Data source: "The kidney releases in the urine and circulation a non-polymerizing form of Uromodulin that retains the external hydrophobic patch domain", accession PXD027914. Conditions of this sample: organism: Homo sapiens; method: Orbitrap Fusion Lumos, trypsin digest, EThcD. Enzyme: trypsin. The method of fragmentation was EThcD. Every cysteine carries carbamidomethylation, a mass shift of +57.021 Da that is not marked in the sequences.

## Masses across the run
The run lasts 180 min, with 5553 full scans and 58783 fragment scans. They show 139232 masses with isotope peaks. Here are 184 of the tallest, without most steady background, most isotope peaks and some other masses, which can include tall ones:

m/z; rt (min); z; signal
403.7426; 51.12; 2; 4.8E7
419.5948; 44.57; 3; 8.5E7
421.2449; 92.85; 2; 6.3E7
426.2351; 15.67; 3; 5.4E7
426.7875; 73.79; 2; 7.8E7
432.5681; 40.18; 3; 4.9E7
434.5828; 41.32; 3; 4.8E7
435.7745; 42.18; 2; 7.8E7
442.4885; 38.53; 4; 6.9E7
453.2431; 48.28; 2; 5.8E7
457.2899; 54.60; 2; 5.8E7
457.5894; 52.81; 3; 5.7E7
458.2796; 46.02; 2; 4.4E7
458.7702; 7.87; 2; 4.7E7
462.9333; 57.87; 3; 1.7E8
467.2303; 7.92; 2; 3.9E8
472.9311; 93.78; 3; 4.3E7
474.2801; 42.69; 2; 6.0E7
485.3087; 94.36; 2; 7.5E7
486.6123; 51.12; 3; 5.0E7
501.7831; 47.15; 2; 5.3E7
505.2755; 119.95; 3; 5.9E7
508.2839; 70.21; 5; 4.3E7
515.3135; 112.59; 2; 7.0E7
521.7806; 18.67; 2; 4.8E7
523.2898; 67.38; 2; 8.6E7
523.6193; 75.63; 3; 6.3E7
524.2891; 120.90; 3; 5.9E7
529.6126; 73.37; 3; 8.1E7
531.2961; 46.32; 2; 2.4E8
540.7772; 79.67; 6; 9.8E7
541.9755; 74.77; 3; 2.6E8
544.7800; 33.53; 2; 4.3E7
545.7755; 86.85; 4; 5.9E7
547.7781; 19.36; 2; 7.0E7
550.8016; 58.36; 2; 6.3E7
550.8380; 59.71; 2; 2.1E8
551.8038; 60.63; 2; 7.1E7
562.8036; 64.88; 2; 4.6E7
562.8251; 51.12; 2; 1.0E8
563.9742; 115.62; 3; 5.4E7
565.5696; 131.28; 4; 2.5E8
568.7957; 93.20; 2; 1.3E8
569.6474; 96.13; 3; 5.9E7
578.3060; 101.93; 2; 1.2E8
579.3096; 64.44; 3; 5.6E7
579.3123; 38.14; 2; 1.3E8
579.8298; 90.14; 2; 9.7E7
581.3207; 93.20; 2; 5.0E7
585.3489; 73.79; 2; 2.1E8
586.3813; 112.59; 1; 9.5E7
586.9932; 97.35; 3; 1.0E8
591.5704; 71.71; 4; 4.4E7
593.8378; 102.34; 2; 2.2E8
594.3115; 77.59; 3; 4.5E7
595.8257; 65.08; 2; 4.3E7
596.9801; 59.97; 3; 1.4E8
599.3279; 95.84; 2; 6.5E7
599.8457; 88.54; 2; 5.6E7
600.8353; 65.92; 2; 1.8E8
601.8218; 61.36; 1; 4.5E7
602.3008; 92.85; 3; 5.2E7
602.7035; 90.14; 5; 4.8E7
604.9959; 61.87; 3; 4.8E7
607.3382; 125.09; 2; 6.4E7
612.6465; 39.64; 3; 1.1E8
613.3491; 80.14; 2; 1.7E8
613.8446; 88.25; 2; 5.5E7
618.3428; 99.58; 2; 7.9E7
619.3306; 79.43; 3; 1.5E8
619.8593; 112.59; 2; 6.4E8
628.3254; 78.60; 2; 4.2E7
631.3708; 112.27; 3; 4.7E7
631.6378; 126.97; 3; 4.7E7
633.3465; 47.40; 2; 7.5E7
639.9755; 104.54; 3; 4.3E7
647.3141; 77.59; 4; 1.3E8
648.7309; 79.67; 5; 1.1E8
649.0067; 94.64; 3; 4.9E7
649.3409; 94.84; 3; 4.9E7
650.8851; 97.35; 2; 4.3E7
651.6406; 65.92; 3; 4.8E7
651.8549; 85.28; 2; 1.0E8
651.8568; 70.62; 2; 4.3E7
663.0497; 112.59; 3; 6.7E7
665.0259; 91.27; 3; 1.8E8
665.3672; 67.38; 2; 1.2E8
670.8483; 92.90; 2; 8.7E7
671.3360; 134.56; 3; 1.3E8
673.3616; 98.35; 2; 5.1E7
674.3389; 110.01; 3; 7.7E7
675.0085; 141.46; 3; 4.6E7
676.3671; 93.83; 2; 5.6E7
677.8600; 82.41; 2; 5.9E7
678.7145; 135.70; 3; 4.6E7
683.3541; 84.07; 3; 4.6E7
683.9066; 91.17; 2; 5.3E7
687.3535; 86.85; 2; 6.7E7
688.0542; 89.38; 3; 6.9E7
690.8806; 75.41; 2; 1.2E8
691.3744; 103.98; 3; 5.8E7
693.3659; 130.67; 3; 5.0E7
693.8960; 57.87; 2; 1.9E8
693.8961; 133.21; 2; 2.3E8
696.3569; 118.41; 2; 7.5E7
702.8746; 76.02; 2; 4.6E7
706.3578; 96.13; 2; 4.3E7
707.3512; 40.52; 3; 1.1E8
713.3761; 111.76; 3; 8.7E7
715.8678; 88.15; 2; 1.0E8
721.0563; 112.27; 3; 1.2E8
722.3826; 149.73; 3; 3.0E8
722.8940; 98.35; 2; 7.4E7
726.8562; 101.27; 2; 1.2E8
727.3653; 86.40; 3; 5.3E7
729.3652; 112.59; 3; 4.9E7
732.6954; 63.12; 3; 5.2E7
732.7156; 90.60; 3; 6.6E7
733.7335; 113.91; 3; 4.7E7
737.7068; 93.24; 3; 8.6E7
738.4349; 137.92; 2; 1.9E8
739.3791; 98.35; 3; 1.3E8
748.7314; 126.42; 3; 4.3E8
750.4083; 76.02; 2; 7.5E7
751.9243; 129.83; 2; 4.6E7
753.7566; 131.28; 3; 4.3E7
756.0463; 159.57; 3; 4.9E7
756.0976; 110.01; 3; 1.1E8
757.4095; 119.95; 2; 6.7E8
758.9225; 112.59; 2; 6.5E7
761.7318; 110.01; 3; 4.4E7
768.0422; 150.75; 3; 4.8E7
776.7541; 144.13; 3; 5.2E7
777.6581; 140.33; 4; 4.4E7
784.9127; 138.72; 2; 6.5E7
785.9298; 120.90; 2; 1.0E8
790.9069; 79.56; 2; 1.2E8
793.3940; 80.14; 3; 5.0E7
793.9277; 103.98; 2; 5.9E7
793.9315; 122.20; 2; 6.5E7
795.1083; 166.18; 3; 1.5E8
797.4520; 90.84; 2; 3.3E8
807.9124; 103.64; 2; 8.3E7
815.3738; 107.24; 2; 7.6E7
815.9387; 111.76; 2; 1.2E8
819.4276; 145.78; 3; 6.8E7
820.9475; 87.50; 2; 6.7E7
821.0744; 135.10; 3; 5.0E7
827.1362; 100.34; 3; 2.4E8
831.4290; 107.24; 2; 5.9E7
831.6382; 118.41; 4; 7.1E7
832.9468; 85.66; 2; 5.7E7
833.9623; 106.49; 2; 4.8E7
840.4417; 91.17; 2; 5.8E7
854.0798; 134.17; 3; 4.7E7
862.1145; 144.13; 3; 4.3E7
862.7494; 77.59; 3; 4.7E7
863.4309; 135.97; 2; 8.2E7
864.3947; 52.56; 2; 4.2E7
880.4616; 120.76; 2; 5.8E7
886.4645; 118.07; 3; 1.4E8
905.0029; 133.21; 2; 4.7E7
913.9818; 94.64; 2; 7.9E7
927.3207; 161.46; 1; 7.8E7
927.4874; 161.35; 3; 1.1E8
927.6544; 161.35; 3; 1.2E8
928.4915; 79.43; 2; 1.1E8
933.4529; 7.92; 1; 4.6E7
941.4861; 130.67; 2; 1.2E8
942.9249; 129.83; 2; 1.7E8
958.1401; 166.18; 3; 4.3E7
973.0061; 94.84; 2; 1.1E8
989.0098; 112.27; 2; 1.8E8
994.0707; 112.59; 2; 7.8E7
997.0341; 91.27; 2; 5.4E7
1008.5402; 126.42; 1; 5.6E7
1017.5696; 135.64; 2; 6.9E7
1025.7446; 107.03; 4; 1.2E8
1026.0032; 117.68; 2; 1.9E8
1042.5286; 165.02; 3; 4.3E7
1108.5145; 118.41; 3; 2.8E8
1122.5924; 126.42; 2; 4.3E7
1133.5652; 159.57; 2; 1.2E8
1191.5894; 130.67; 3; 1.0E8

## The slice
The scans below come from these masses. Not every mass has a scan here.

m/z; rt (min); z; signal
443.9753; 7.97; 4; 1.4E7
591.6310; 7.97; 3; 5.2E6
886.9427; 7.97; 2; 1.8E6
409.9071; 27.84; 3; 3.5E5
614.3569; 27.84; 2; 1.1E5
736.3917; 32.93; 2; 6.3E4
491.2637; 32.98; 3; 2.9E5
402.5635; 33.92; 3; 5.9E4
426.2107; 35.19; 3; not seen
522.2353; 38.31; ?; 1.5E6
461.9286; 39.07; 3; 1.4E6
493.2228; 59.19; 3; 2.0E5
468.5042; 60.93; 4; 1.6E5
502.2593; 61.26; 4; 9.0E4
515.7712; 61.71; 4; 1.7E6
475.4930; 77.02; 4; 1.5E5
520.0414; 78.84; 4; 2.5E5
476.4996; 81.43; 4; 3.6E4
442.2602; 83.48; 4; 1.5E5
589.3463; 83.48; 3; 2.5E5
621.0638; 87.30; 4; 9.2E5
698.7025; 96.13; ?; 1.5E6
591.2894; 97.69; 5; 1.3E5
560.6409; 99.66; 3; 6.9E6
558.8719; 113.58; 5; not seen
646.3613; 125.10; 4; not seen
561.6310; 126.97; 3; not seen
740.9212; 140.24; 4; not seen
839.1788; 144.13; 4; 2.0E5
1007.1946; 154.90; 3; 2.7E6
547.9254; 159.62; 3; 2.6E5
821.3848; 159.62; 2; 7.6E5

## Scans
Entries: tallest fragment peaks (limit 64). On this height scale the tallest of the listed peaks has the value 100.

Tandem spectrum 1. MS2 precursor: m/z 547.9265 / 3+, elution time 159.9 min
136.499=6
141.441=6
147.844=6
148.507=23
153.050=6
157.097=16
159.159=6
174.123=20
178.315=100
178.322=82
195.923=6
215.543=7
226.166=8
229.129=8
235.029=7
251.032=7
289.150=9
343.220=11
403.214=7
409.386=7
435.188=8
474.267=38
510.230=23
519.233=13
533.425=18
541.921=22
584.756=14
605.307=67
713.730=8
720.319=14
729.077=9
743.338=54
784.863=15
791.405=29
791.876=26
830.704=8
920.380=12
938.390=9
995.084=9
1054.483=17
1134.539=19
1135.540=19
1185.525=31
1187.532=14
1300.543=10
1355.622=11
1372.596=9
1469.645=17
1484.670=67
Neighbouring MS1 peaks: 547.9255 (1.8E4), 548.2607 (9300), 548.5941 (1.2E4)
Possible peptides:
#1 GVDYGDLMSVMDALR [99%]
Ion assignments: 157.097 (b2), 174.123 (c2), 289.150 (c3), 343.220 (z3), 435.188 (b4), 474.267 (y4), 541.921 (p-H2O³⁺), 605.307 (y5), 720.319 (b7), 743.338 (y13²⁺), 784.863 (z14²⁺), 791.405 (y7), 920.380 (b9-H2O), 938.390 (b9), 1054.483 (c10), 1134.539 (z10), 1135.540 (z10+H), 1185.525 (c11), 1300.543 (c12), 1355.622 (z12+H), 1469.645 (z13), 1484.670 (c14)

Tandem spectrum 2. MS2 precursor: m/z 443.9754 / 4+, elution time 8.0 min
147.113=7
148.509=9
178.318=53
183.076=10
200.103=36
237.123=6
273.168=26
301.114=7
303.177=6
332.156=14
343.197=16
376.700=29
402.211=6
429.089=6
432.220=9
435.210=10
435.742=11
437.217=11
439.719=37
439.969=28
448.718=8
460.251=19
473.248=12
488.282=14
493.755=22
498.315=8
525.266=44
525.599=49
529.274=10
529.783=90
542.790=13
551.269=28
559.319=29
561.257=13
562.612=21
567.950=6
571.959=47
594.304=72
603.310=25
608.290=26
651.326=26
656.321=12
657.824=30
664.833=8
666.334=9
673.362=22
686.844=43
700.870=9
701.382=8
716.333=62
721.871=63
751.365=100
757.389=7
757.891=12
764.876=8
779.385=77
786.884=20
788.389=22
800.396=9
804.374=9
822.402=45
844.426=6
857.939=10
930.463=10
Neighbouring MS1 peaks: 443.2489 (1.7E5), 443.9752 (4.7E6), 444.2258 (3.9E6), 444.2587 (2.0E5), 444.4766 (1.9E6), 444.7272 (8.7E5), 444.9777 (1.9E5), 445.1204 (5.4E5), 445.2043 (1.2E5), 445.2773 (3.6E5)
Possible peptides:
#1 AQDKVNDAAKENAEAAK [99%]
Ion assignments: 147.113 (y1), 183.076 (b2-NH3), 200.103 (b2), 273.168 (z3), 301.114 (int(NDA)), 332.156 (c3), 343.197 (int(DKV)), 402.211 (z4), 439.719 (p-NH3⁴⁺), 439.969 (p-NH3⁴⁺ isotope), 460.251 (c4), 473.248 (z5), 493.755 (z10²⁺), 525.266 (y15³⁺), 525.599 (y15³⁺ isotope), 529.783 (c10²⁺), 551.269 (z11²⁺), 559.319 (c5), 562.612 (z16³⁺), 567.950 (y16³⁺), 594.304 (c11²⁺), 603.310 (y6), 608.290 (z12²⁺), 651.326 (c12²⁺), 657.824 (z13²⁺), 673.362 (c6), 686.844 (c13²⁺), 716.333 (z7), 721.871 (z14²⁺), 751.365 (c14²⁺), 779.385 (z15²⁺), 786.884 (c15²⁺), 788.389 (c7), 822.402 (c16²⁺), 844.426 (z8), 930.463 (c9)

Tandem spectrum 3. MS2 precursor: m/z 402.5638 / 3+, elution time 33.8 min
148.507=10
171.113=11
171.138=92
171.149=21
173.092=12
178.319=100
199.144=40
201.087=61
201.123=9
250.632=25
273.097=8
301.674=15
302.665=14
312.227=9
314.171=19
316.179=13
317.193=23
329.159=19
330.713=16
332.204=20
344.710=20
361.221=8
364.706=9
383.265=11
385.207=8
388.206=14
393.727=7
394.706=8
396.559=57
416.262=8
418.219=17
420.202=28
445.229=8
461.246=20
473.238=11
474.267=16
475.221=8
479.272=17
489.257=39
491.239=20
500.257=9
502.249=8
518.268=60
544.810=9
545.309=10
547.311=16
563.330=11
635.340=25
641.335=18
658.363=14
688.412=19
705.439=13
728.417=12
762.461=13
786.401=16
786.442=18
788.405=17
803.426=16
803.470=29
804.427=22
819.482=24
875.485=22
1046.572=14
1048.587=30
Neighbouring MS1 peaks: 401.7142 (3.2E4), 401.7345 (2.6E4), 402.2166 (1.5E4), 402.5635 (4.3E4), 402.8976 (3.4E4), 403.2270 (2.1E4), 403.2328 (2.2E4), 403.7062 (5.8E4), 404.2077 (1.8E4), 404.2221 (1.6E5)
Possible peptides:
#1 TRGFLIGGTAGR [99%]
Ion assignments: 250.632 (y6-H2O²⁺), 316.179 (y7²⁺), 332.204 (c3), 344.710 (b6²⁺), 388.206 (z4), 396.559 (p-H2O³⁺), 445.229 (z5), 461.246 (y5), 479.272 (c4), 500.257 (y6-H2O), 502.249 (z6), 518.268 (y6), 544.810 (z11²⁺), 545.309 (z11²⁺ isotope), 688.412 (b6), 705.439 (c6), 728.417 (z8), 762.461 (c7), 819.482 (c8), 875.485 (z9), 1048.587 (c11)

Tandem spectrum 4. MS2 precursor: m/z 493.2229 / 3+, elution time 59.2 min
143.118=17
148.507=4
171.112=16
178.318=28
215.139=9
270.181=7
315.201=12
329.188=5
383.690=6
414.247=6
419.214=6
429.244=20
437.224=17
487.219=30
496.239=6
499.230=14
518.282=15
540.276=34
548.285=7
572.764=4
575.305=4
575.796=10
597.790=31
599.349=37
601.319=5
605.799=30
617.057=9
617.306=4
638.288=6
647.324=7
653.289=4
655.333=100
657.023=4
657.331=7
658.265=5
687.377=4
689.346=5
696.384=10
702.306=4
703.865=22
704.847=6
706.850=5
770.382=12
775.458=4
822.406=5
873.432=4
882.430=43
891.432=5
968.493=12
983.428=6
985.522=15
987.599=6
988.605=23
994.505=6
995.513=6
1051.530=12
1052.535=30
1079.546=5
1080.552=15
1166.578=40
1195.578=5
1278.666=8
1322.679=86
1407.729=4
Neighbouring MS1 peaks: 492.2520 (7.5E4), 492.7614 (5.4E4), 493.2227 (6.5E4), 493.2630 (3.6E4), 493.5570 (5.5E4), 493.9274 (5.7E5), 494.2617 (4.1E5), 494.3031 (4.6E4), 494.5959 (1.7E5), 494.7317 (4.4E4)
Possible peptides:
#1 EGFFCDPIHGGNK [90%]
Ion assignments: 419.214 (y8²⁺), 487.219 (p-H2O³⁺), 496.239 (z5), 499.230 (y9²⁺), 572.764 (y10²⁺), 638.288 (z11²⁺), 658.265 (c5), 822.406 (z8+H), 983.428 (c8)

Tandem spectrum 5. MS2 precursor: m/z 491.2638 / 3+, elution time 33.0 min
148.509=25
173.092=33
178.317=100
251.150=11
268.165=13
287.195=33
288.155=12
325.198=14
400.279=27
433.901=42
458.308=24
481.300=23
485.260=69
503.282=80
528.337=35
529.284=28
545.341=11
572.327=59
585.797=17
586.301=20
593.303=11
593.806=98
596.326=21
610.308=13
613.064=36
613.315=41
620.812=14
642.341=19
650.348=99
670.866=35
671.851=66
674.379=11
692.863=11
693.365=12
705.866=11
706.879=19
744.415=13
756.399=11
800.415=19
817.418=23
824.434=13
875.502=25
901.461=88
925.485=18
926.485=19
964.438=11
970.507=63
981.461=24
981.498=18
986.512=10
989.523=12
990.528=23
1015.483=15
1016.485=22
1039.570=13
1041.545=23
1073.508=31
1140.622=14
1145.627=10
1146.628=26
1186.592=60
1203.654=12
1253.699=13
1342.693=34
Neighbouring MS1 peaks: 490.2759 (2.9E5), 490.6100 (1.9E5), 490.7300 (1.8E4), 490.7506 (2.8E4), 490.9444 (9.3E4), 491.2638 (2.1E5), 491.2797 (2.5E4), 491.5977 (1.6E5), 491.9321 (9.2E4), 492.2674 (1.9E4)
Possible peptides:
#1 ATLEAEPATDGLRK [99%]
Ion assignments: 173.092 (b2), 268.165 (b3-H2O), 287.195 (z2), 400.279 (z3), 433.901 (y12³⁺), 458.308 (z4+H), 485.260 (p-H2O³⁺), 503.282 (c5), 529.284 (y10²⁺), 572.327 (z5), 585.797 (z11²⁺), 586.301 (z11²⁺ isotope), 593.806 (y11²⁺), 642.341 (z12²⁺), 650.348 (y12²⁺), 671.851 (c13²⁺), 674.379 (z6+H), 692.863 (z13²⁺), 693.365 (z13²⁺ isotope), 744.415 (z7), 800.415 (c8), 901.461 (c9), 970.507 (z9), 1015.483 (c10-H), 1016.485 (c10), 1041.545 (z10), 1073.508 (c11), 1342.693 (c13)

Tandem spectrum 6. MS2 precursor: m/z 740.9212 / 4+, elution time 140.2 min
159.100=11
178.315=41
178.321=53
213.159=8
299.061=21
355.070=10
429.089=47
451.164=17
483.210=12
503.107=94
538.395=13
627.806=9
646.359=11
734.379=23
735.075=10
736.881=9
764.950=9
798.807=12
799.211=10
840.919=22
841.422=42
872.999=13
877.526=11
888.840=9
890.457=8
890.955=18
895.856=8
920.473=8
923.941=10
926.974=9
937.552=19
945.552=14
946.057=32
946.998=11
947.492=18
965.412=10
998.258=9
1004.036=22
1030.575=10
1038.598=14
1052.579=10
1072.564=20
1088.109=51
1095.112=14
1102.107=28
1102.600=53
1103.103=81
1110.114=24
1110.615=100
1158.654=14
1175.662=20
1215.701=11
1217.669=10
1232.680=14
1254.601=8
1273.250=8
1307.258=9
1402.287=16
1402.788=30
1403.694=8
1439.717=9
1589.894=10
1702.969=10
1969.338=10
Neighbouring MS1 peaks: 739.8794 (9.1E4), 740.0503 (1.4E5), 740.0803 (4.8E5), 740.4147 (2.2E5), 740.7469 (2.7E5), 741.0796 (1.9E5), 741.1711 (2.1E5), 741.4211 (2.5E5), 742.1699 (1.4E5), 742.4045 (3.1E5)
Possible peptides:
#1 EMAALLKEWKVPLLIHQPAYNLLNR [90%]
Ion assignments: 159.100 (z1), 646.359 (c6), 872.999 (z15²⁺), 945.552 (c16²⁺), 1158.654 (z19²⁺), 1217.669 (c10), 1307.258 (z22²⁺), 1402.287 (c24²⁺), 1402.788 (c24²⁺ isotope)

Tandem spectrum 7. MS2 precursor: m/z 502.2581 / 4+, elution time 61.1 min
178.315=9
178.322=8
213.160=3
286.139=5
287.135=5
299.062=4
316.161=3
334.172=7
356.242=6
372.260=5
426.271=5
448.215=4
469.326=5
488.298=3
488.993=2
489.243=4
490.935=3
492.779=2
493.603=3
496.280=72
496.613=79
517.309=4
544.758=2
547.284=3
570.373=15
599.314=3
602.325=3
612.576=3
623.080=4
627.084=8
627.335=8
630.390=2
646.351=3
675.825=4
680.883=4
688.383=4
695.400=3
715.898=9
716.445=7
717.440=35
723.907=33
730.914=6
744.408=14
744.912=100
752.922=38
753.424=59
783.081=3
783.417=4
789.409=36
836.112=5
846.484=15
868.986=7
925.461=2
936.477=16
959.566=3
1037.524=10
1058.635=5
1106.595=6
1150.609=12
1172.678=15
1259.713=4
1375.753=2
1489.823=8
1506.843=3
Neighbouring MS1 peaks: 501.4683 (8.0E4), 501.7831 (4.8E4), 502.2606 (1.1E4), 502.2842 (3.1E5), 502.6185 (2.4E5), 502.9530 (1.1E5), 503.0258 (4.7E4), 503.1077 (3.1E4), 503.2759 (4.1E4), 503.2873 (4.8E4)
Possible peptides: unassigned

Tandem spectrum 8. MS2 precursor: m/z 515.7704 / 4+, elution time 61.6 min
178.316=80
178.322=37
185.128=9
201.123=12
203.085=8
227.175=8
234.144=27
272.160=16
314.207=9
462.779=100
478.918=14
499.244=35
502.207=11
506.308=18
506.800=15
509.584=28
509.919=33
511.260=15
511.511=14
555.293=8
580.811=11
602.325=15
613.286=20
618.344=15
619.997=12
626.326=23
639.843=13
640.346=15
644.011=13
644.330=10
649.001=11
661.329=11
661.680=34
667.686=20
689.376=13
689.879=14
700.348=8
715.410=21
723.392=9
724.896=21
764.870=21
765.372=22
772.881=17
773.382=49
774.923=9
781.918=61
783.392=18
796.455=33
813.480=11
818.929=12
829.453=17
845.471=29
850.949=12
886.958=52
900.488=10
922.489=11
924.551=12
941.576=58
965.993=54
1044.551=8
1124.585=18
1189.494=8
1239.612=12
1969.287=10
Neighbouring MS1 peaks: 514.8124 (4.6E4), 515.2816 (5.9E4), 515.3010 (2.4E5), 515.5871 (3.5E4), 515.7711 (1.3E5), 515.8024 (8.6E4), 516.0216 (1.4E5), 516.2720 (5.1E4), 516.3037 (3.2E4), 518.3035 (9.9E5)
Possible peptides:
#1 MAAAHNAVIIDDVIPSHTGK [99%]
Ion assignments: 203.085 (b2), 499.244 (c5), 511.511 (p-NH3⁴⁺), 613.286 (c6), 619.997 (y18³⁺), 626.326 (y6), 639.843 (z12²⁺), 640.346 (z12²⁺ isotope), 644.330 (c19³⁺), 661.329 (b13²⁺), 689.376 (z13²⁺), 689.879 (z13²⁺ isotope), 723.392 (z7), 724.896 (z14²⁺), 781.918 (z15²⁺), 783.392 (c8), 886.958 (c17²⁺), 965.993 (c19²⁺), 1124.585 (c11), 1239.612 (c12)

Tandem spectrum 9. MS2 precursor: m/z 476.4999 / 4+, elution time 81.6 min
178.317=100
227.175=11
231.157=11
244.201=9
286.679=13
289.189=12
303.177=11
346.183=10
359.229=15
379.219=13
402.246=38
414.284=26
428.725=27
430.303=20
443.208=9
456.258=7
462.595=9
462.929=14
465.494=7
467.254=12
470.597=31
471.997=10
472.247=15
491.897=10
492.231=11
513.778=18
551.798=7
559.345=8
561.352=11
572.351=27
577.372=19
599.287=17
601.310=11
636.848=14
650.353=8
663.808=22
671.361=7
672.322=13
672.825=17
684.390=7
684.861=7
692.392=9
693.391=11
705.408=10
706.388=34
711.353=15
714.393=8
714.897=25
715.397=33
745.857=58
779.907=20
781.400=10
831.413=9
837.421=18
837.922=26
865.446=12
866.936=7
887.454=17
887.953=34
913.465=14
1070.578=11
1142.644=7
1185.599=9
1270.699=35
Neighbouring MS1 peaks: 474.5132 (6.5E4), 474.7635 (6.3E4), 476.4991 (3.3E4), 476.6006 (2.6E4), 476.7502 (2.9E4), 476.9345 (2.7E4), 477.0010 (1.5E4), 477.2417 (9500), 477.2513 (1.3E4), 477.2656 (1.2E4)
Possible peptides:
#1 RGDEVHMLTTGEFAVLK [98%]
Ion assignments: 231.157 (c2), 289.189 (y5²⁺), 346.183 (c3), 414.284 (z4), 430.303 (y4), 471.997 (p-H2O⁴⁺), 472.247 (p-NH3⁴⁺), 491.897 (b13³⁺), 492.231 (b13³⁺ isotope), 561.352 (z5), 577.372 (y5), 599.287 (b11²⁺), 663.808 (b12²⁺), 672.322 (c12²⁺), 672.825 (c12²⁺ isotope), 711.353 (c6), 714.393 (y13-H2O²⁺), 745.857 (c13²⁺), 779.907 (z14²⁺), 837.421 (z15²⁺), 837.922 (z15²⁺ isotope), 887.454 (c16²⁺), 887.953 (c16²⁺ isotope)

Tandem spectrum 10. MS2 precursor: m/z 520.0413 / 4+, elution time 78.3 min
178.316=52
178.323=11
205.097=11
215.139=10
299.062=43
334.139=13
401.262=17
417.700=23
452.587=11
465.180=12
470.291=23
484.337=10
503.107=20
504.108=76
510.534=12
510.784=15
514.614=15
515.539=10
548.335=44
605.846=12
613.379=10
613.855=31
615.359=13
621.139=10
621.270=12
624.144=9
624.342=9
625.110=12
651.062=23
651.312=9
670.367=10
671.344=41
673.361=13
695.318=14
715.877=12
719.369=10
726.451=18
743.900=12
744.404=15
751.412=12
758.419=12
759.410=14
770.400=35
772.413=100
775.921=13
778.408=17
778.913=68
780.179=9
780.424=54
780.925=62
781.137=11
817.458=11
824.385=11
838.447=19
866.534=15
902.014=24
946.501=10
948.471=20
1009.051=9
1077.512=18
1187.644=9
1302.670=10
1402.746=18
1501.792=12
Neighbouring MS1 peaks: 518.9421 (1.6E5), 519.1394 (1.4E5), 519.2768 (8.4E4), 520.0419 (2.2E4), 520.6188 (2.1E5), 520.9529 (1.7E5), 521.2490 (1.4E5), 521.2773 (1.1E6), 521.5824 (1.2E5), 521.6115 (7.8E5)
Possible peptides: unassigned

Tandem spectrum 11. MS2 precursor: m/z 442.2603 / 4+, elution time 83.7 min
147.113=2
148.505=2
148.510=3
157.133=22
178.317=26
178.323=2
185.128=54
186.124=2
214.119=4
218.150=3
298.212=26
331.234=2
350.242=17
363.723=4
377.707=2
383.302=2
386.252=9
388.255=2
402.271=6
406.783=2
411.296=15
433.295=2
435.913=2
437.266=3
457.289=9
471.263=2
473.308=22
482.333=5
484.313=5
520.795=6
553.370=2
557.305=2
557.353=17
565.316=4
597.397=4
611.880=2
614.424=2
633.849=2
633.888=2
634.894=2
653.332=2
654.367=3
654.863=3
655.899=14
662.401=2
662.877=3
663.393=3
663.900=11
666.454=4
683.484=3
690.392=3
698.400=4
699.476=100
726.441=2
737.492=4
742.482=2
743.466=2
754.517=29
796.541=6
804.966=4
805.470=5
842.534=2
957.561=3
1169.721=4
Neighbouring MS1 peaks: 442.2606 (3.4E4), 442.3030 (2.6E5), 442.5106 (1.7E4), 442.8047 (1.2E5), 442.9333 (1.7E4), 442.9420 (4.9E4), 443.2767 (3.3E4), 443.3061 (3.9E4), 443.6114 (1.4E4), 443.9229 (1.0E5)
Possible peptides:
#1 KLELIEVDRIPGVER [90%]
Ion assignments: 363.723 (b6²⁺), 388.255 (c3), 471.263 (y8²⁺), 484.313 (b4), 520.795 (y9²⁺), 557.305 (y5), 597.397 (b5), 614.424 (c5), 633.849 (z11²⁺), 654.367 (z6), 662.401 (c11²⁺), 690.392 (z12²⁺), 698.400 (y12²⁺), 726.441 (b6), 743.466 (c6), 804.966 (c14²⁺), 805.470 (c14²⁺ isotope), 842.534 (c7), 957.561 (c8)
Probable co-eluting peptide: ALLLAALAK, 2+, precursor 442.30. Ions: 147.113 (y1), 185.128 (b2), 218.150 (y2), 298.212 (b3), 331.234 (y3), 402.271 (y4), 411.296 (b4), 473.308 (y5), 482.333 (b5), 553.370 (b6), 666.454 (b7), 699.476 (y7), 737.492 (b8)

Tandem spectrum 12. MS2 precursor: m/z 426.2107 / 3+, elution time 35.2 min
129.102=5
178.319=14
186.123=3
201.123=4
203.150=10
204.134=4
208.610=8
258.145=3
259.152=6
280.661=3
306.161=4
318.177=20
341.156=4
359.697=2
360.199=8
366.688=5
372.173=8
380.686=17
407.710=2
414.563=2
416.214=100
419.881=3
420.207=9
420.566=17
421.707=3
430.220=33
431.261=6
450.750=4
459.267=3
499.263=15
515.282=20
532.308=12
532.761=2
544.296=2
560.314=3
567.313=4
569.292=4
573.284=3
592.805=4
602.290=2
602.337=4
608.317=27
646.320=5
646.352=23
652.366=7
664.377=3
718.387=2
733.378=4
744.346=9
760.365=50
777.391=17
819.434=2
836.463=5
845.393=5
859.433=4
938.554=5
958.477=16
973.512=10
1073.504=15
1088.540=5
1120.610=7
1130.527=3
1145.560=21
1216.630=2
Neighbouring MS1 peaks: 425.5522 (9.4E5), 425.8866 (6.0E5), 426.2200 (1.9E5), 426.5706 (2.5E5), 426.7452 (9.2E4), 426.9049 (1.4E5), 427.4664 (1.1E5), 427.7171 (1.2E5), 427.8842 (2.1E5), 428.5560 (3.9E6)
Possible peptides:
#1 GHDIDATGLSYK [50%]
#2 GHDLDATGLSYK [5%]
Ion assignments, taking the likeliest candidate: 129.102 (y1-H2O), 420.207 (p-H2O³⁺), 532.761 (y10-H2O²⁺), 567.313 (y5), 602.290 (z11²⁺), 1130.527 (b11)
Probable co-eluting peptide: KGDLTNMVPDGK, 3+, precursor 425.55. Ions: 186.123 (b2), 204.134 (y2), 416.214 (y4), 515.282 (b5), 646.320 (y6), 760.365 (b7), 859.433 (b8)

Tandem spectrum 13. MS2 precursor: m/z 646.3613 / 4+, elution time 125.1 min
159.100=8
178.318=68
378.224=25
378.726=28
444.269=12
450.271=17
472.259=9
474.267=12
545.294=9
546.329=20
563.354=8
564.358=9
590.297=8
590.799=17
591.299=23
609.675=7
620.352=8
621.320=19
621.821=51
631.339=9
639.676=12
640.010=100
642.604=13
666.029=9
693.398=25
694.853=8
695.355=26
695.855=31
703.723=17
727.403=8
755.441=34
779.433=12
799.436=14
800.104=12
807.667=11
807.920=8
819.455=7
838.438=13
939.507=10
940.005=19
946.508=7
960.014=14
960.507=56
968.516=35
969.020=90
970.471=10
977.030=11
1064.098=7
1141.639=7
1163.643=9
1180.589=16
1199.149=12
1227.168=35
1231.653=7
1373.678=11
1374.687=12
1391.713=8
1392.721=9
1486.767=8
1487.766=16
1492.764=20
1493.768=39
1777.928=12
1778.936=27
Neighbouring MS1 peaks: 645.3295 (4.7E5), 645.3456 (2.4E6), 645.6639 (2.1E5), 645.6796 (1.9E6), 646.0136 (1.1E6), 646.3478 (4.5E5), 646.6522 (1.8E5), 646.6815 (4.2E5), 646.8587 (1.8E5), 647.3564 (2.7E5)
Possible peptides: unidentified

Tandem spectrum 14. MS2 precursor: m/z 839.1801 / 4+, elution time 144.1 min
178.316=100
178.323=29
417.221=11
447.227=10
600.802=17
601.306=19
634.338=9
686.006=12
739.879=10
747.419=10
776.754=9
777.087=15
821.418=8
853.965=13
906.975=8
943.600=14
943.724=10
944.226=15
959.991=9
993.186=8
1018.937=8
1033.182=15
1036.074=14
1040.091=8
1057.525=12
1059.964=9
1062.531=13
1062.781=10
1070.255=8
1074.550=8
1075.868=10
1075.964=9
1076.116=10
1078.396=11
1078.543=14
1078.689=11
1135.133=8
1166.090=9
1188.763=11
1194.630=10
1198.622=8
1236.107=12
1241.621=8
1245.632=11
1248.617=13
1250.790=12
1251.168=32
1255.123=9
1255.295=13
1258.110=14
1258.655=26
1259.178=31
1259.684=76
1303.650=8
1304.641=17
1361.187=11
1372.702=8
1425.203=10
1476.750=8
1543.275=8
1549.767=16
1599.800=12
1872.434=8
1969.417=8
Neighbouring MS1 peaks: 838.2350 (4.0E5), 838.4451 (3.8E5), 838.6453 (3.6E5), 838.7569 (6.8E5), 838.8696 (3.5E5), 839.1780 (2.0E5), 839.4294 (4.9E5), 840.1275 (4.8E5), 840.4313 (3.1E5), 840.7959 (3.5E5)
Possible peptides:
#1 IAGMPFLNYTAQAYPVTLWDIHGQSGHPLR [60%]
Ion assignments: 417.221 (y8-H2O²⁺), 600.802 (z11²⁺), 601.306 (z11²⁺ isotope), 634.338 (c6), 747.419 (c7), 906.975 (y16²⁺), 1166.090 (z21²⁺), 1303.650 (y23-H2O²⁺), 1304.641 (z23²⁺), 1361.187 (z24²⁺), 1425.203 (c26²⁺), 1599.800 (y14-NH3)

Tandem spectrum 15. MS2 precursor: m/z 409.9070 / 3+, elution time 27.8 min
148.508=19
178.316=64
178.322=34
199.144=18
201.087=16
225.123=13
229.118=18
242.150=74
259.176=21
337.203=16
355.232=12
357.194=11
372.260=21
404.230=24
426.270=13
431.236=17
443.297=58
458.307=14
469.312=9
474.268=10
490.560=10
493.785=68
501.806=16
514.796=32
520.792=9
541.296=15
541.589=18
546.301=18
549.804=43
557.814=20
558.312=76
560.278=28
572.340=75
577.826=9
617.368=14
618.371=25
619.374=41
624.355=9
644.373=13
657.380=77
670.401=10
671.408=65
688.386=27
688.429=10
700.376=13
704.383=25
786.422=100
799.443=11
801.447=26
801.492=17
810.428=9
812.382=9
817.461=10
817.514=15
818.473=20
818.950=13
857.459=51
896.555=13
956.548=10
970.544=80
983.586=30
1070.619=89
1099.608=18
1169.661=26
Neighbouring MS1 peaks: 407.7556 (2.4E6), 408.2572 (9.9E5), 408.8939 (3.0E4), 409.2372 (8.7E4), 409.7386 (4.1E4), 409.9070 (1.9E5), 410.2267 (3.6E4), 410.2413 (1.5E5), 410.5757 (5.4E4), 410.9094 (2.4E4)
Possible peptides:
#1 IQLAEVKPSSR [99%]
Ion assignments: 201.087 (int(AE)), 225.123 (b2-NH3), 229.118 (int(EV)), 242.150 (b2), 259.176 (c2), 337.203 (y6²⁺), 355.232 (b3), 372.260 (c3), 404.230 (p-NH3³⁺), 426.270 (b4), 443.297 (c4), 493.785 (y9²⁺), 549.804 (z10²⁺), 557.814 (y10²⁺), 558.312 (z5), 572.340 (c5), 657.380 (z6), 670.401 (c6-H), 671.408 (c6), 786.422 (z7), 857.459 (z8), 896.555 (c8), 970.544 (z9), 983.586 (c9), 1070.619 (c10), 1099.608 (z10+H)

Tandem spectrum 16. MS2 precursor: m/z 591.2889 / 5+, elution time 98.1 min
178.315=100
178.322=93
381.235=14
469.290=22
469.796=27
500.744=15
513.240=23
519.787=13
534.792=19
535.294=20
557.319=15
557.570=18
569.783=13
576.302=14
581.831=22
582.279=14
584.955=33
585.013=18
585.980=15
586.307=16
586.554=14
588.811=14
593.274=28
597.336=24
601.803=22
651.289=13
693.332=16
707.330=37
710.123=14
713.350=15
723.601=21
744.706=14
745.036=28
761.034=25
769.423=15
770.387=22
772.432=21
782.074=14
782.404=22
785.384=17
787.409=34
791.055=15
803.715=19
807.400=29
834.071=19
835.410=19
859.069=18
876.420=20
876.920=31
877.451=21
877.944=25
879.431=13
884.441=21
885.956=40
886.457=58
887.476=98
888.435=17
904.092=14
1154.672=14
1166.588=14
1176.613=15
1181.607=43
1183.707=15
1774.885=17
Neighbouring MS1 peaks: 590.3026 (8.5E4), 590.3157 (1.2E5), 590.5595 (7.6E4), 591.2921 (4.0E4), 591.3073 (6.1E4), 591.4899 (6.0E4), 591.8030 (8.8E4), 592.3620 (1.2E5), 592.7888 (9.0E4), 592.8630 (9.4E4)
Possible peptides: unassigned

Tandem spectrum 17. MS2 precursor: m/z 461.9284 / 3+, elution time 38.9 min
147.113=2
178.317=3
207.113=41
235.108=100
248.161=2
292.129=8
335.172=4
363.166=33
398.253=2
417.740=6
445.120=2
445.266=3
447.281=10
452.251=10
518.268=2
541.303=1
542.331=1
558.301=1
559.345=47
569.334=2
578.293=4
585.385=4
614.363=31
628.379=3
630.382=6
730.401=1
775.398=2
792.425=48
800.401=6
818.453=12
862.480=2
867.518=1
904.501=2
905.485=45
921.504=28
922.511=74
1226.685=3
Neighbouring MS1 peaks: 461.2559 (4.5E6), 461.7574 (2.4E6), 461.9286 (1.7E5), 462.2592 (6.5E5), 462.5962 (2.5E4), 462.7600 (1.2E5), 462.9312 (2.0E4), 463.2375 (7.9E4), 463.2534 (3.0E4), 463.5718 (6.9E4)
Possible peptides:
#1 TENRGPQLILSR [90%]
Ion assignments: 518.268 (c4), 569.334 (z10²⁺), 585.385 (z5), 800.401 (c7), 867.518 (z8), 1226.685 (c11)

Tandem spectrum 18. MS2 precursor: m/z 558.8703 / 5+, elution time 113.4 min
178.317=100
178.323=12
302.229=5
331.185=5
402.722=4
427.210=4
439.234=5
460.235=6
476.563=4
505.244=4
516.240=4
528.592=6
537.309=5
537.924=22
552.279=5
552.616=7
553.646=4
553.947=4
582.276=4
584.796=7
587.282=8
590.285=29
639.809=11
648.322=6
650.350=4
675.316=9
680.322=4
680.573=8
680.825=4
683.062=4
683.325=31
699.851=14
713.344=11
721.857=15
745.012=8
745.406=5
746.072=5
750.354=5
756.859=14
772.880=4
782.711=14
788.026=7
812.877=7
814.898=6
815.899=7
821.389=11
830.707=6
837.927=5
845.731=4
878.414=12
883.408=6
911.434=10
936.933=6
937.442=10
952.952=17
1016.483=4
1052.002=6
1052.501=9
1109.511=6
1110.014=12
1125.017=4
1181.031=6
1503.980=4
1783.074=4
Possible peptides: not identified

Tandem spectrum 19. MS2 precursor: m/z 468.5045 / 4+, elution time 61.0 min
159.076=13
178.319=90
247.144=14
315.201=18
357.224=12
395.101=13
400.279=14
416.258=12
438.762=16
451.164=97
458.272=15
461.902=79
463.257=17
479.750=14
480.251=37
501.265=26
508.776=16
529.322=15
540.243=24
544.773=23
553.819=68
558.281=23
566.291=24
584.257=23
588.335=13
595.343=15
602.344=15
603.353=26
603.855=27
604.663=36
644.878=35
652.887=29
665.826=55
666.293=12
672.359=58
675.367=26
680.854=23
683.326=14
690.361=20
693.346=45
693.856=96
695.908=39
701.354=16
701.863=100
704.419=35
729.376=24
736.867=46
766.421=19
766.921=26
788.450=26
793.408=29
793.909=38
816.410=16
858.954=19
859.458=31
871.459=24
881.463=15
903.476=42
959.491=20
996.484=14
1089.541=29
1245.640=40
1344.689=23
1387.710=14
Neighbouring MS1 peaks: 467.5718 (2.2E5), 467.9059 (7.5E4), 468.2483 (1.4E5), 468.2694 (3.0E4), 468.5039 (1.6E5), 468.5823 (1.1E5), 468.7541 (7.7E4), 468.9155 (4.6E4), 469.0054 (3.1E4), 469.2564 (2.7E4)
Possible peptides:
#1 HWGADVVVDHPLELRK [99%]
Ion assignments: 400.279 (z3), 438.762 (z7²⁺), 529.322 (z4), 553.819 (y9²⁺), 584.257 (c5), 595.343 (z10²⁺), 603.353 (y10²⁺), 603.855 (y10²⁺ isotope), 644.878 (z11²⁺), 652.887 (y11²⁺), 666.293 (b6), 683.326 (c6), 736.867 (c13²⁺), 766.421 (z14²⁺), 766.921 (z14²⁺ isotope), 793.408 (c14²⁺), 793.909 (c14²⁺ isotope), 858.954 (y15-NH3²⁺), 859.458 (z15²⁺), 871.459 (c15²⁺), 881.463 (c8), 996.484 (c9)

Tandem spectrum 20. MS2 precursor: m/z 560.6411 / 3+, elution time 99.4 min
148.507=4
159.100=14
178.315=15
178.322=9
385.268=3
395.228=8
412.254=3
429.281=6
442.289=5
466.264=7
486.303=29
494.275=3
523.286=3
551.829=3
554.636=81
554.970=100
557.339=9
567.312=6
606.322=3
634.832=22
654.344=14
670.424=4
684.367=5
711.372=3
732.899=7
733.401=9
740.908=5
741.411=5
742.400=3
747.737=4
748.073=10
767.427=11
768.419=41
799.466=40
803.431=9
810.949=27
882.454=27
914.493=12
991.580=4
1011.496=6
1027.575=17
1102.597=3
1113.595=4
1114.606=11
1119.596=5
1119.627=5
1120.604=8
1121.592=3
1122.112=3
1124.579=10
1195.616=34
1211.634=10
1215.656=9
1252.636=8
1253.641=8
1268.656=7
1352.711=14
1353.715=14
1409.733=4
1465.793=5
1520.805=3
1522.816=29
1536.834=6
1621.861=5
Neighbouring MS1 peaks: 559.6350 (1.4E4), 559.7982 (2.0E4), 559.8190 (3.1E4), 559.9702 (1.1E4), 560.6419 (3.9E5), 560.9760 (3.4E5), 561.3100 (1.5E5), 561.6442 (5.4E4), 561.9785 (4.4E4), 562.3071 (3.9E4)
Possible peptides:
#1 QALVGALEDLSTHGIR [99%]
Ion assignments: 159.100 (z1), 395.228 (b4-NH3), 412.254 (b4), 429.281 (c4), 466.264 (z4), 486.303 (c5), 494.275 (y14³⁺), 523.286 (b6-NH3), 554.636 (p-H2O³⁺), 554.970 (p-NH3³⁺), 557.339 (c6), 567.312 (z5), 606.322 (y11²⁺), 634.832 (y12²⁺), 654.344 (z6), 670.424 (c7), 684.367 (y13²⁺), 732.899 (z14²⁺), 733.401 (z14²⁺ isotope), 740.908 (y14²⁺), 741.411 (y14²⁺ isotope), 767.427 (z7), 768.419 (z15²⁺), 799.466 (c8), 882.454 (z8), 914.493 (c9), 1011.496 (z9), 1027.575 (c10), 1113.595 (c11-H), 1114.606 (c11), 1124.579 (z10), 1195.616 (z11), 1211.634 (y11), 1215.656 (c12), 1252.636 (z12), 1253.641 (z12+H), 1268.656 (y12), 1352.711 (c13), 1353.715 (c13 isotope), 1409.733 (c14), 1465.793 (z14+H), 1522.816 (c15), 1536.834 (z15+H)

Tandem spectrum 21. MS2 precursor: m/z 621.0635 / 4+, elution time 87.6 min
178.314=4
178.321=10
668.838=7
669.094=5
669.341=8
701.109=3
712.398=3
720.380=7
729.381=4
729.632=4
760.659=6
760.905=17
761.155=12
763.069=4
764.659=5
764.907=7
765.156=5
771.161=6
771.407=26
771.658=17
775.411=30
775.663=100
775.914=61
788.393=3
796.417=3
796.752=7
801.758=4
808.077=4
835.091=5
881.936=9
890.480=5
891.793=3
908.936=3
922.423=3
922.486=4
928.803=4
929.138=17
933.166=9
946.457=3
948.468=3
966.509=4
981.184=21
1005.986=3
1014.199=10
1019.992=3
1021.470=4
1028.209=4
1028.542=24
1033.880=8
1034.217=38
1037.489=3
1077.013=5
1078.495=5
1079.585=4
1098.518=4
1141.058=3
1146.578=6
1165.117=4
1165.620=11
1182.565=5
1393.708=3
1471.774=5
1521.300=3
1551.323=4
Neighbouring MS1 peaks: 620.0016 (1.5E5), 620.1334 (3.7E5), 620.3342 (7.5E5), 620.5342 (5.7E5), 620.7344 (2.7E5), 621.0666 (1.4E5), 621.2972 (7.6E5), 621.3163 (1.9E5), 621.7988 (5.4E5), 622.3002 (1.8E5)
Possible peptides:
#1 RLDANFFQHQPYLDEFNKAK [90%]
Ion assignments: 668.838 (z11²⁺), 669.341 (z11²⁺ isotope), 720.380 (z6), 881.936 (c14²⁺), 946.457 (c15²⁺), 948.468 (z15²⁺), 1019.992 (c16²⁺), 1077.013 (c17²⁺), 1098.518 (z18²⁺), 1141.058 (c18²⁺), 1146.578 (c9)

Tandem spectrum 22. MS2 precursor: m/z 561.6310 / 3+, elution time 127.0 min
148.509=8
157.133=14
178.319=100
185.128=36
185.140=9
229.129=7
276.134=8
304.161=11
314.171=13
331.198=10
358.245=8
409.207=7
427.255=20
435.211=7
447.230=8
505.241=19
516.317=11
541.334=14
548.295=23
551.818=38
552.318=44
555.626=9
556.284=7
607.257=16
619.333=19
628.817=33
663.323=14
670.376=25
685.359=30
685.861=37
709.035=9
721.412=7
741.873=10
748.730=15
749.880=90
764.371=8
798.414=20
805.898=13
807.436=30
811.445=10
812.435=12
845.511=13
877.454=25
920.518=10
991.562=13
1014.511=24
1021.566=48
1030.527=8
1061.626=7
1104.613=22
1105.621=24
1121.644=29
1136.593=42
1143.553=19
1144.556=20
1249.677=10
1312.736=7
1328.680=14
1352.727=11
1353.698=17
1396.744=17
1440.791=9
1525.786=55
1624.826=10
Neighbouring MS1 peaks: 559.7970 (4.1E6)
Possible peptides:
#1 ALELPEHLTDLFER [99%]
Ion assignments: 157.133 (a2), 185.128 (b2), 304.161 (y2), 314.171 (b3), 331.198 (c3), 427.255 (b4), 435.211 (z3), 541.334 (c5), 548.295 (z4), 555.626 (p-H2O³⁺), 628.817 (y10²⁺), 663.323 (z5), 670.376 (c6), 685.359 (y11²⁺), 685.861 (y11²⁺ isotope), 741.873 (z12²⁺), 749.880 (y12²⁺), 764.371 (z6), 798.414 (z13²⁺), 807.436 (c7), 877.454 (z7), 920.518 (c8), 1014.511 (z8), 1021.566 (c9), 1030.527 (y8), 1136.593 (c10), 1143.553 (z9), 1144.556 (z9+H), 1249.677 (c11), 1353.698 (z11), 1396.744 (c12), 1525.786 (c13)

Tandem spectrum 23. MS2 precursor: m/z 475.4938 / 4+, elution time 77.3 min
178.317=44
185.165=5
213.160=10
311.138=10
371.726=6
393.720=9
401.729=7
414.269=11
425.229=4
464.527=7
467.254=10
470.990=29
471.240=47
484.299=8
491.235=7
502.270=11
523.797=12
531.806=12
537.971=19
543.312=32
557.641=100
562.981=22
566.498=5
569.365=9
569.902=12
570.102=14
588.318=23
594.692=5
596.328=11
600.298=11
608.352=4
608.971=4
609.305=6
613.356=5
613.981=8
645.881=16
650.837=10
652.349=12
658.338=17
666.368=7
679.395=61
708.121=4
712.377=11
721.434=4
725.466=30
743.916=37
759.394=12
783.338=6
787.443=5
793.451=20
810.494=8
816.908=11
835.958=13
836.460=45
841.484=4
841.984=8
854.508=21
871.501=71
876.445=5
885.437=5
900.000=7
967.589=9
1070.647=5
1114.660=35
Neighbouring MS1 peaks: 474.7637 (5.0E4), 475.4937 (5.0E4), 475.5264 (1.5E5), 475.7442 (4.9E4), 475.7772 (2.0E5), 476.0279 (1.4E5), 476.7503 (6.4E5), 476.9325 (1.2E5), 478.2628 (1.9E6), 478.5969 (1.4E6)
Possible peptides:
#1 QPDIEIYLKDADVDHK [30%]
Ion assignments: 470.990 (p-H2O⁴⁺), 471.240 (p-NH3⁴⁺), 600.298 (c5), 650.837 (z11²⁺), 652.349 (c11²⁺), 712.377 (c6-H), 759.394 (c13²⁺), 783.338 (z7), 816.908 (c14²⁺), 876.445 (c7), 885.437 (c15²⁺)

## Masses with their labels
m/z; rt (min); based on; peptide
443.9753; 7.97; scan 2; AQDKVNDAAKENAEAAK
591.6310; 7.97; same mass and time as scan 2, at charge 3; AQDKVNDAAKENAEAAK
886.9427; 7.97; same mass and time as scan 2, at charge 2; AQDKVNDAAKENAEAAK
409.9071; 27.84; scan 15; IQLAEVKPSSR
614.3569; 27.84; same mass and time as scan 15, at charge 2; IQLAEVKPSSR
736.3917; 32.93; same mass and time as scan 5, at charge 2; ATLEAEPATDGLRK
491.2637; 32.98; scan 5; ATLEAEPATDGLRK
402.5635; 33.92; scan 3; TRGFLIGGTAGR
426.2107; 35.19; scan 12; GHDIDATGLSYK (only a guess)
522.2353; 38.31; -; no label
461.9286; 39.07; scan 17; TENRGPQLILSR
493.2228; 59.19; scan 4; EGFFCDPIHGGNK
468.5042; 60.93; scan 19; HWGADVVVDHPLELRK
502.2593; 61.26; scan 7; no label
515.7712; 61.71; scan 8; MAAAHNAVIIDDVIPSHTGK
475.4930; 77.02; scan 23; QPDIEIYLKDADVDHK (only a guess)
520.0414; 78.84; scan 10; no label
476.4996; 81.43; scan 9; RGDEVHMLTTGEFAVLK
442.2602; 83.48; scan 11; KLELIEVDRIPGVER
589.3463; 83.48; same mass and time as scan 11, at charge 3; KLELIEVDRIPGVER
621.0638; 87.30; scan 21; RLDANFFQHQPYLDEFNKAK
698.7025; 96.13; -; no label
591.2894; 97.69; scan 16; no label
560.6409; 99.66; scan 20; QALVGALEDLSTHGIR
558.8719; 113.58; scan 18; no label
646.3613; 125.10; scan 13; no label
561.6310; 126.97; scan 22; ALELPEHLTDLFER
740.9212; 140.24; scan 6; EMAALLKEWKVPLLIHQPAYNLLNR
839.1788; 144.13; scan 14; IAGMPFLNYTAQAYPVTLWDIHGQSGHPLR (uncertain)
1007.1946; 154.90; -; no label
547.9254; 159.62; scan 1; GVDYGDLMSVMDALR
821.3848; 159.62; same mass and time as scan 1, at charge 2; GVDYGDLMSVMDALR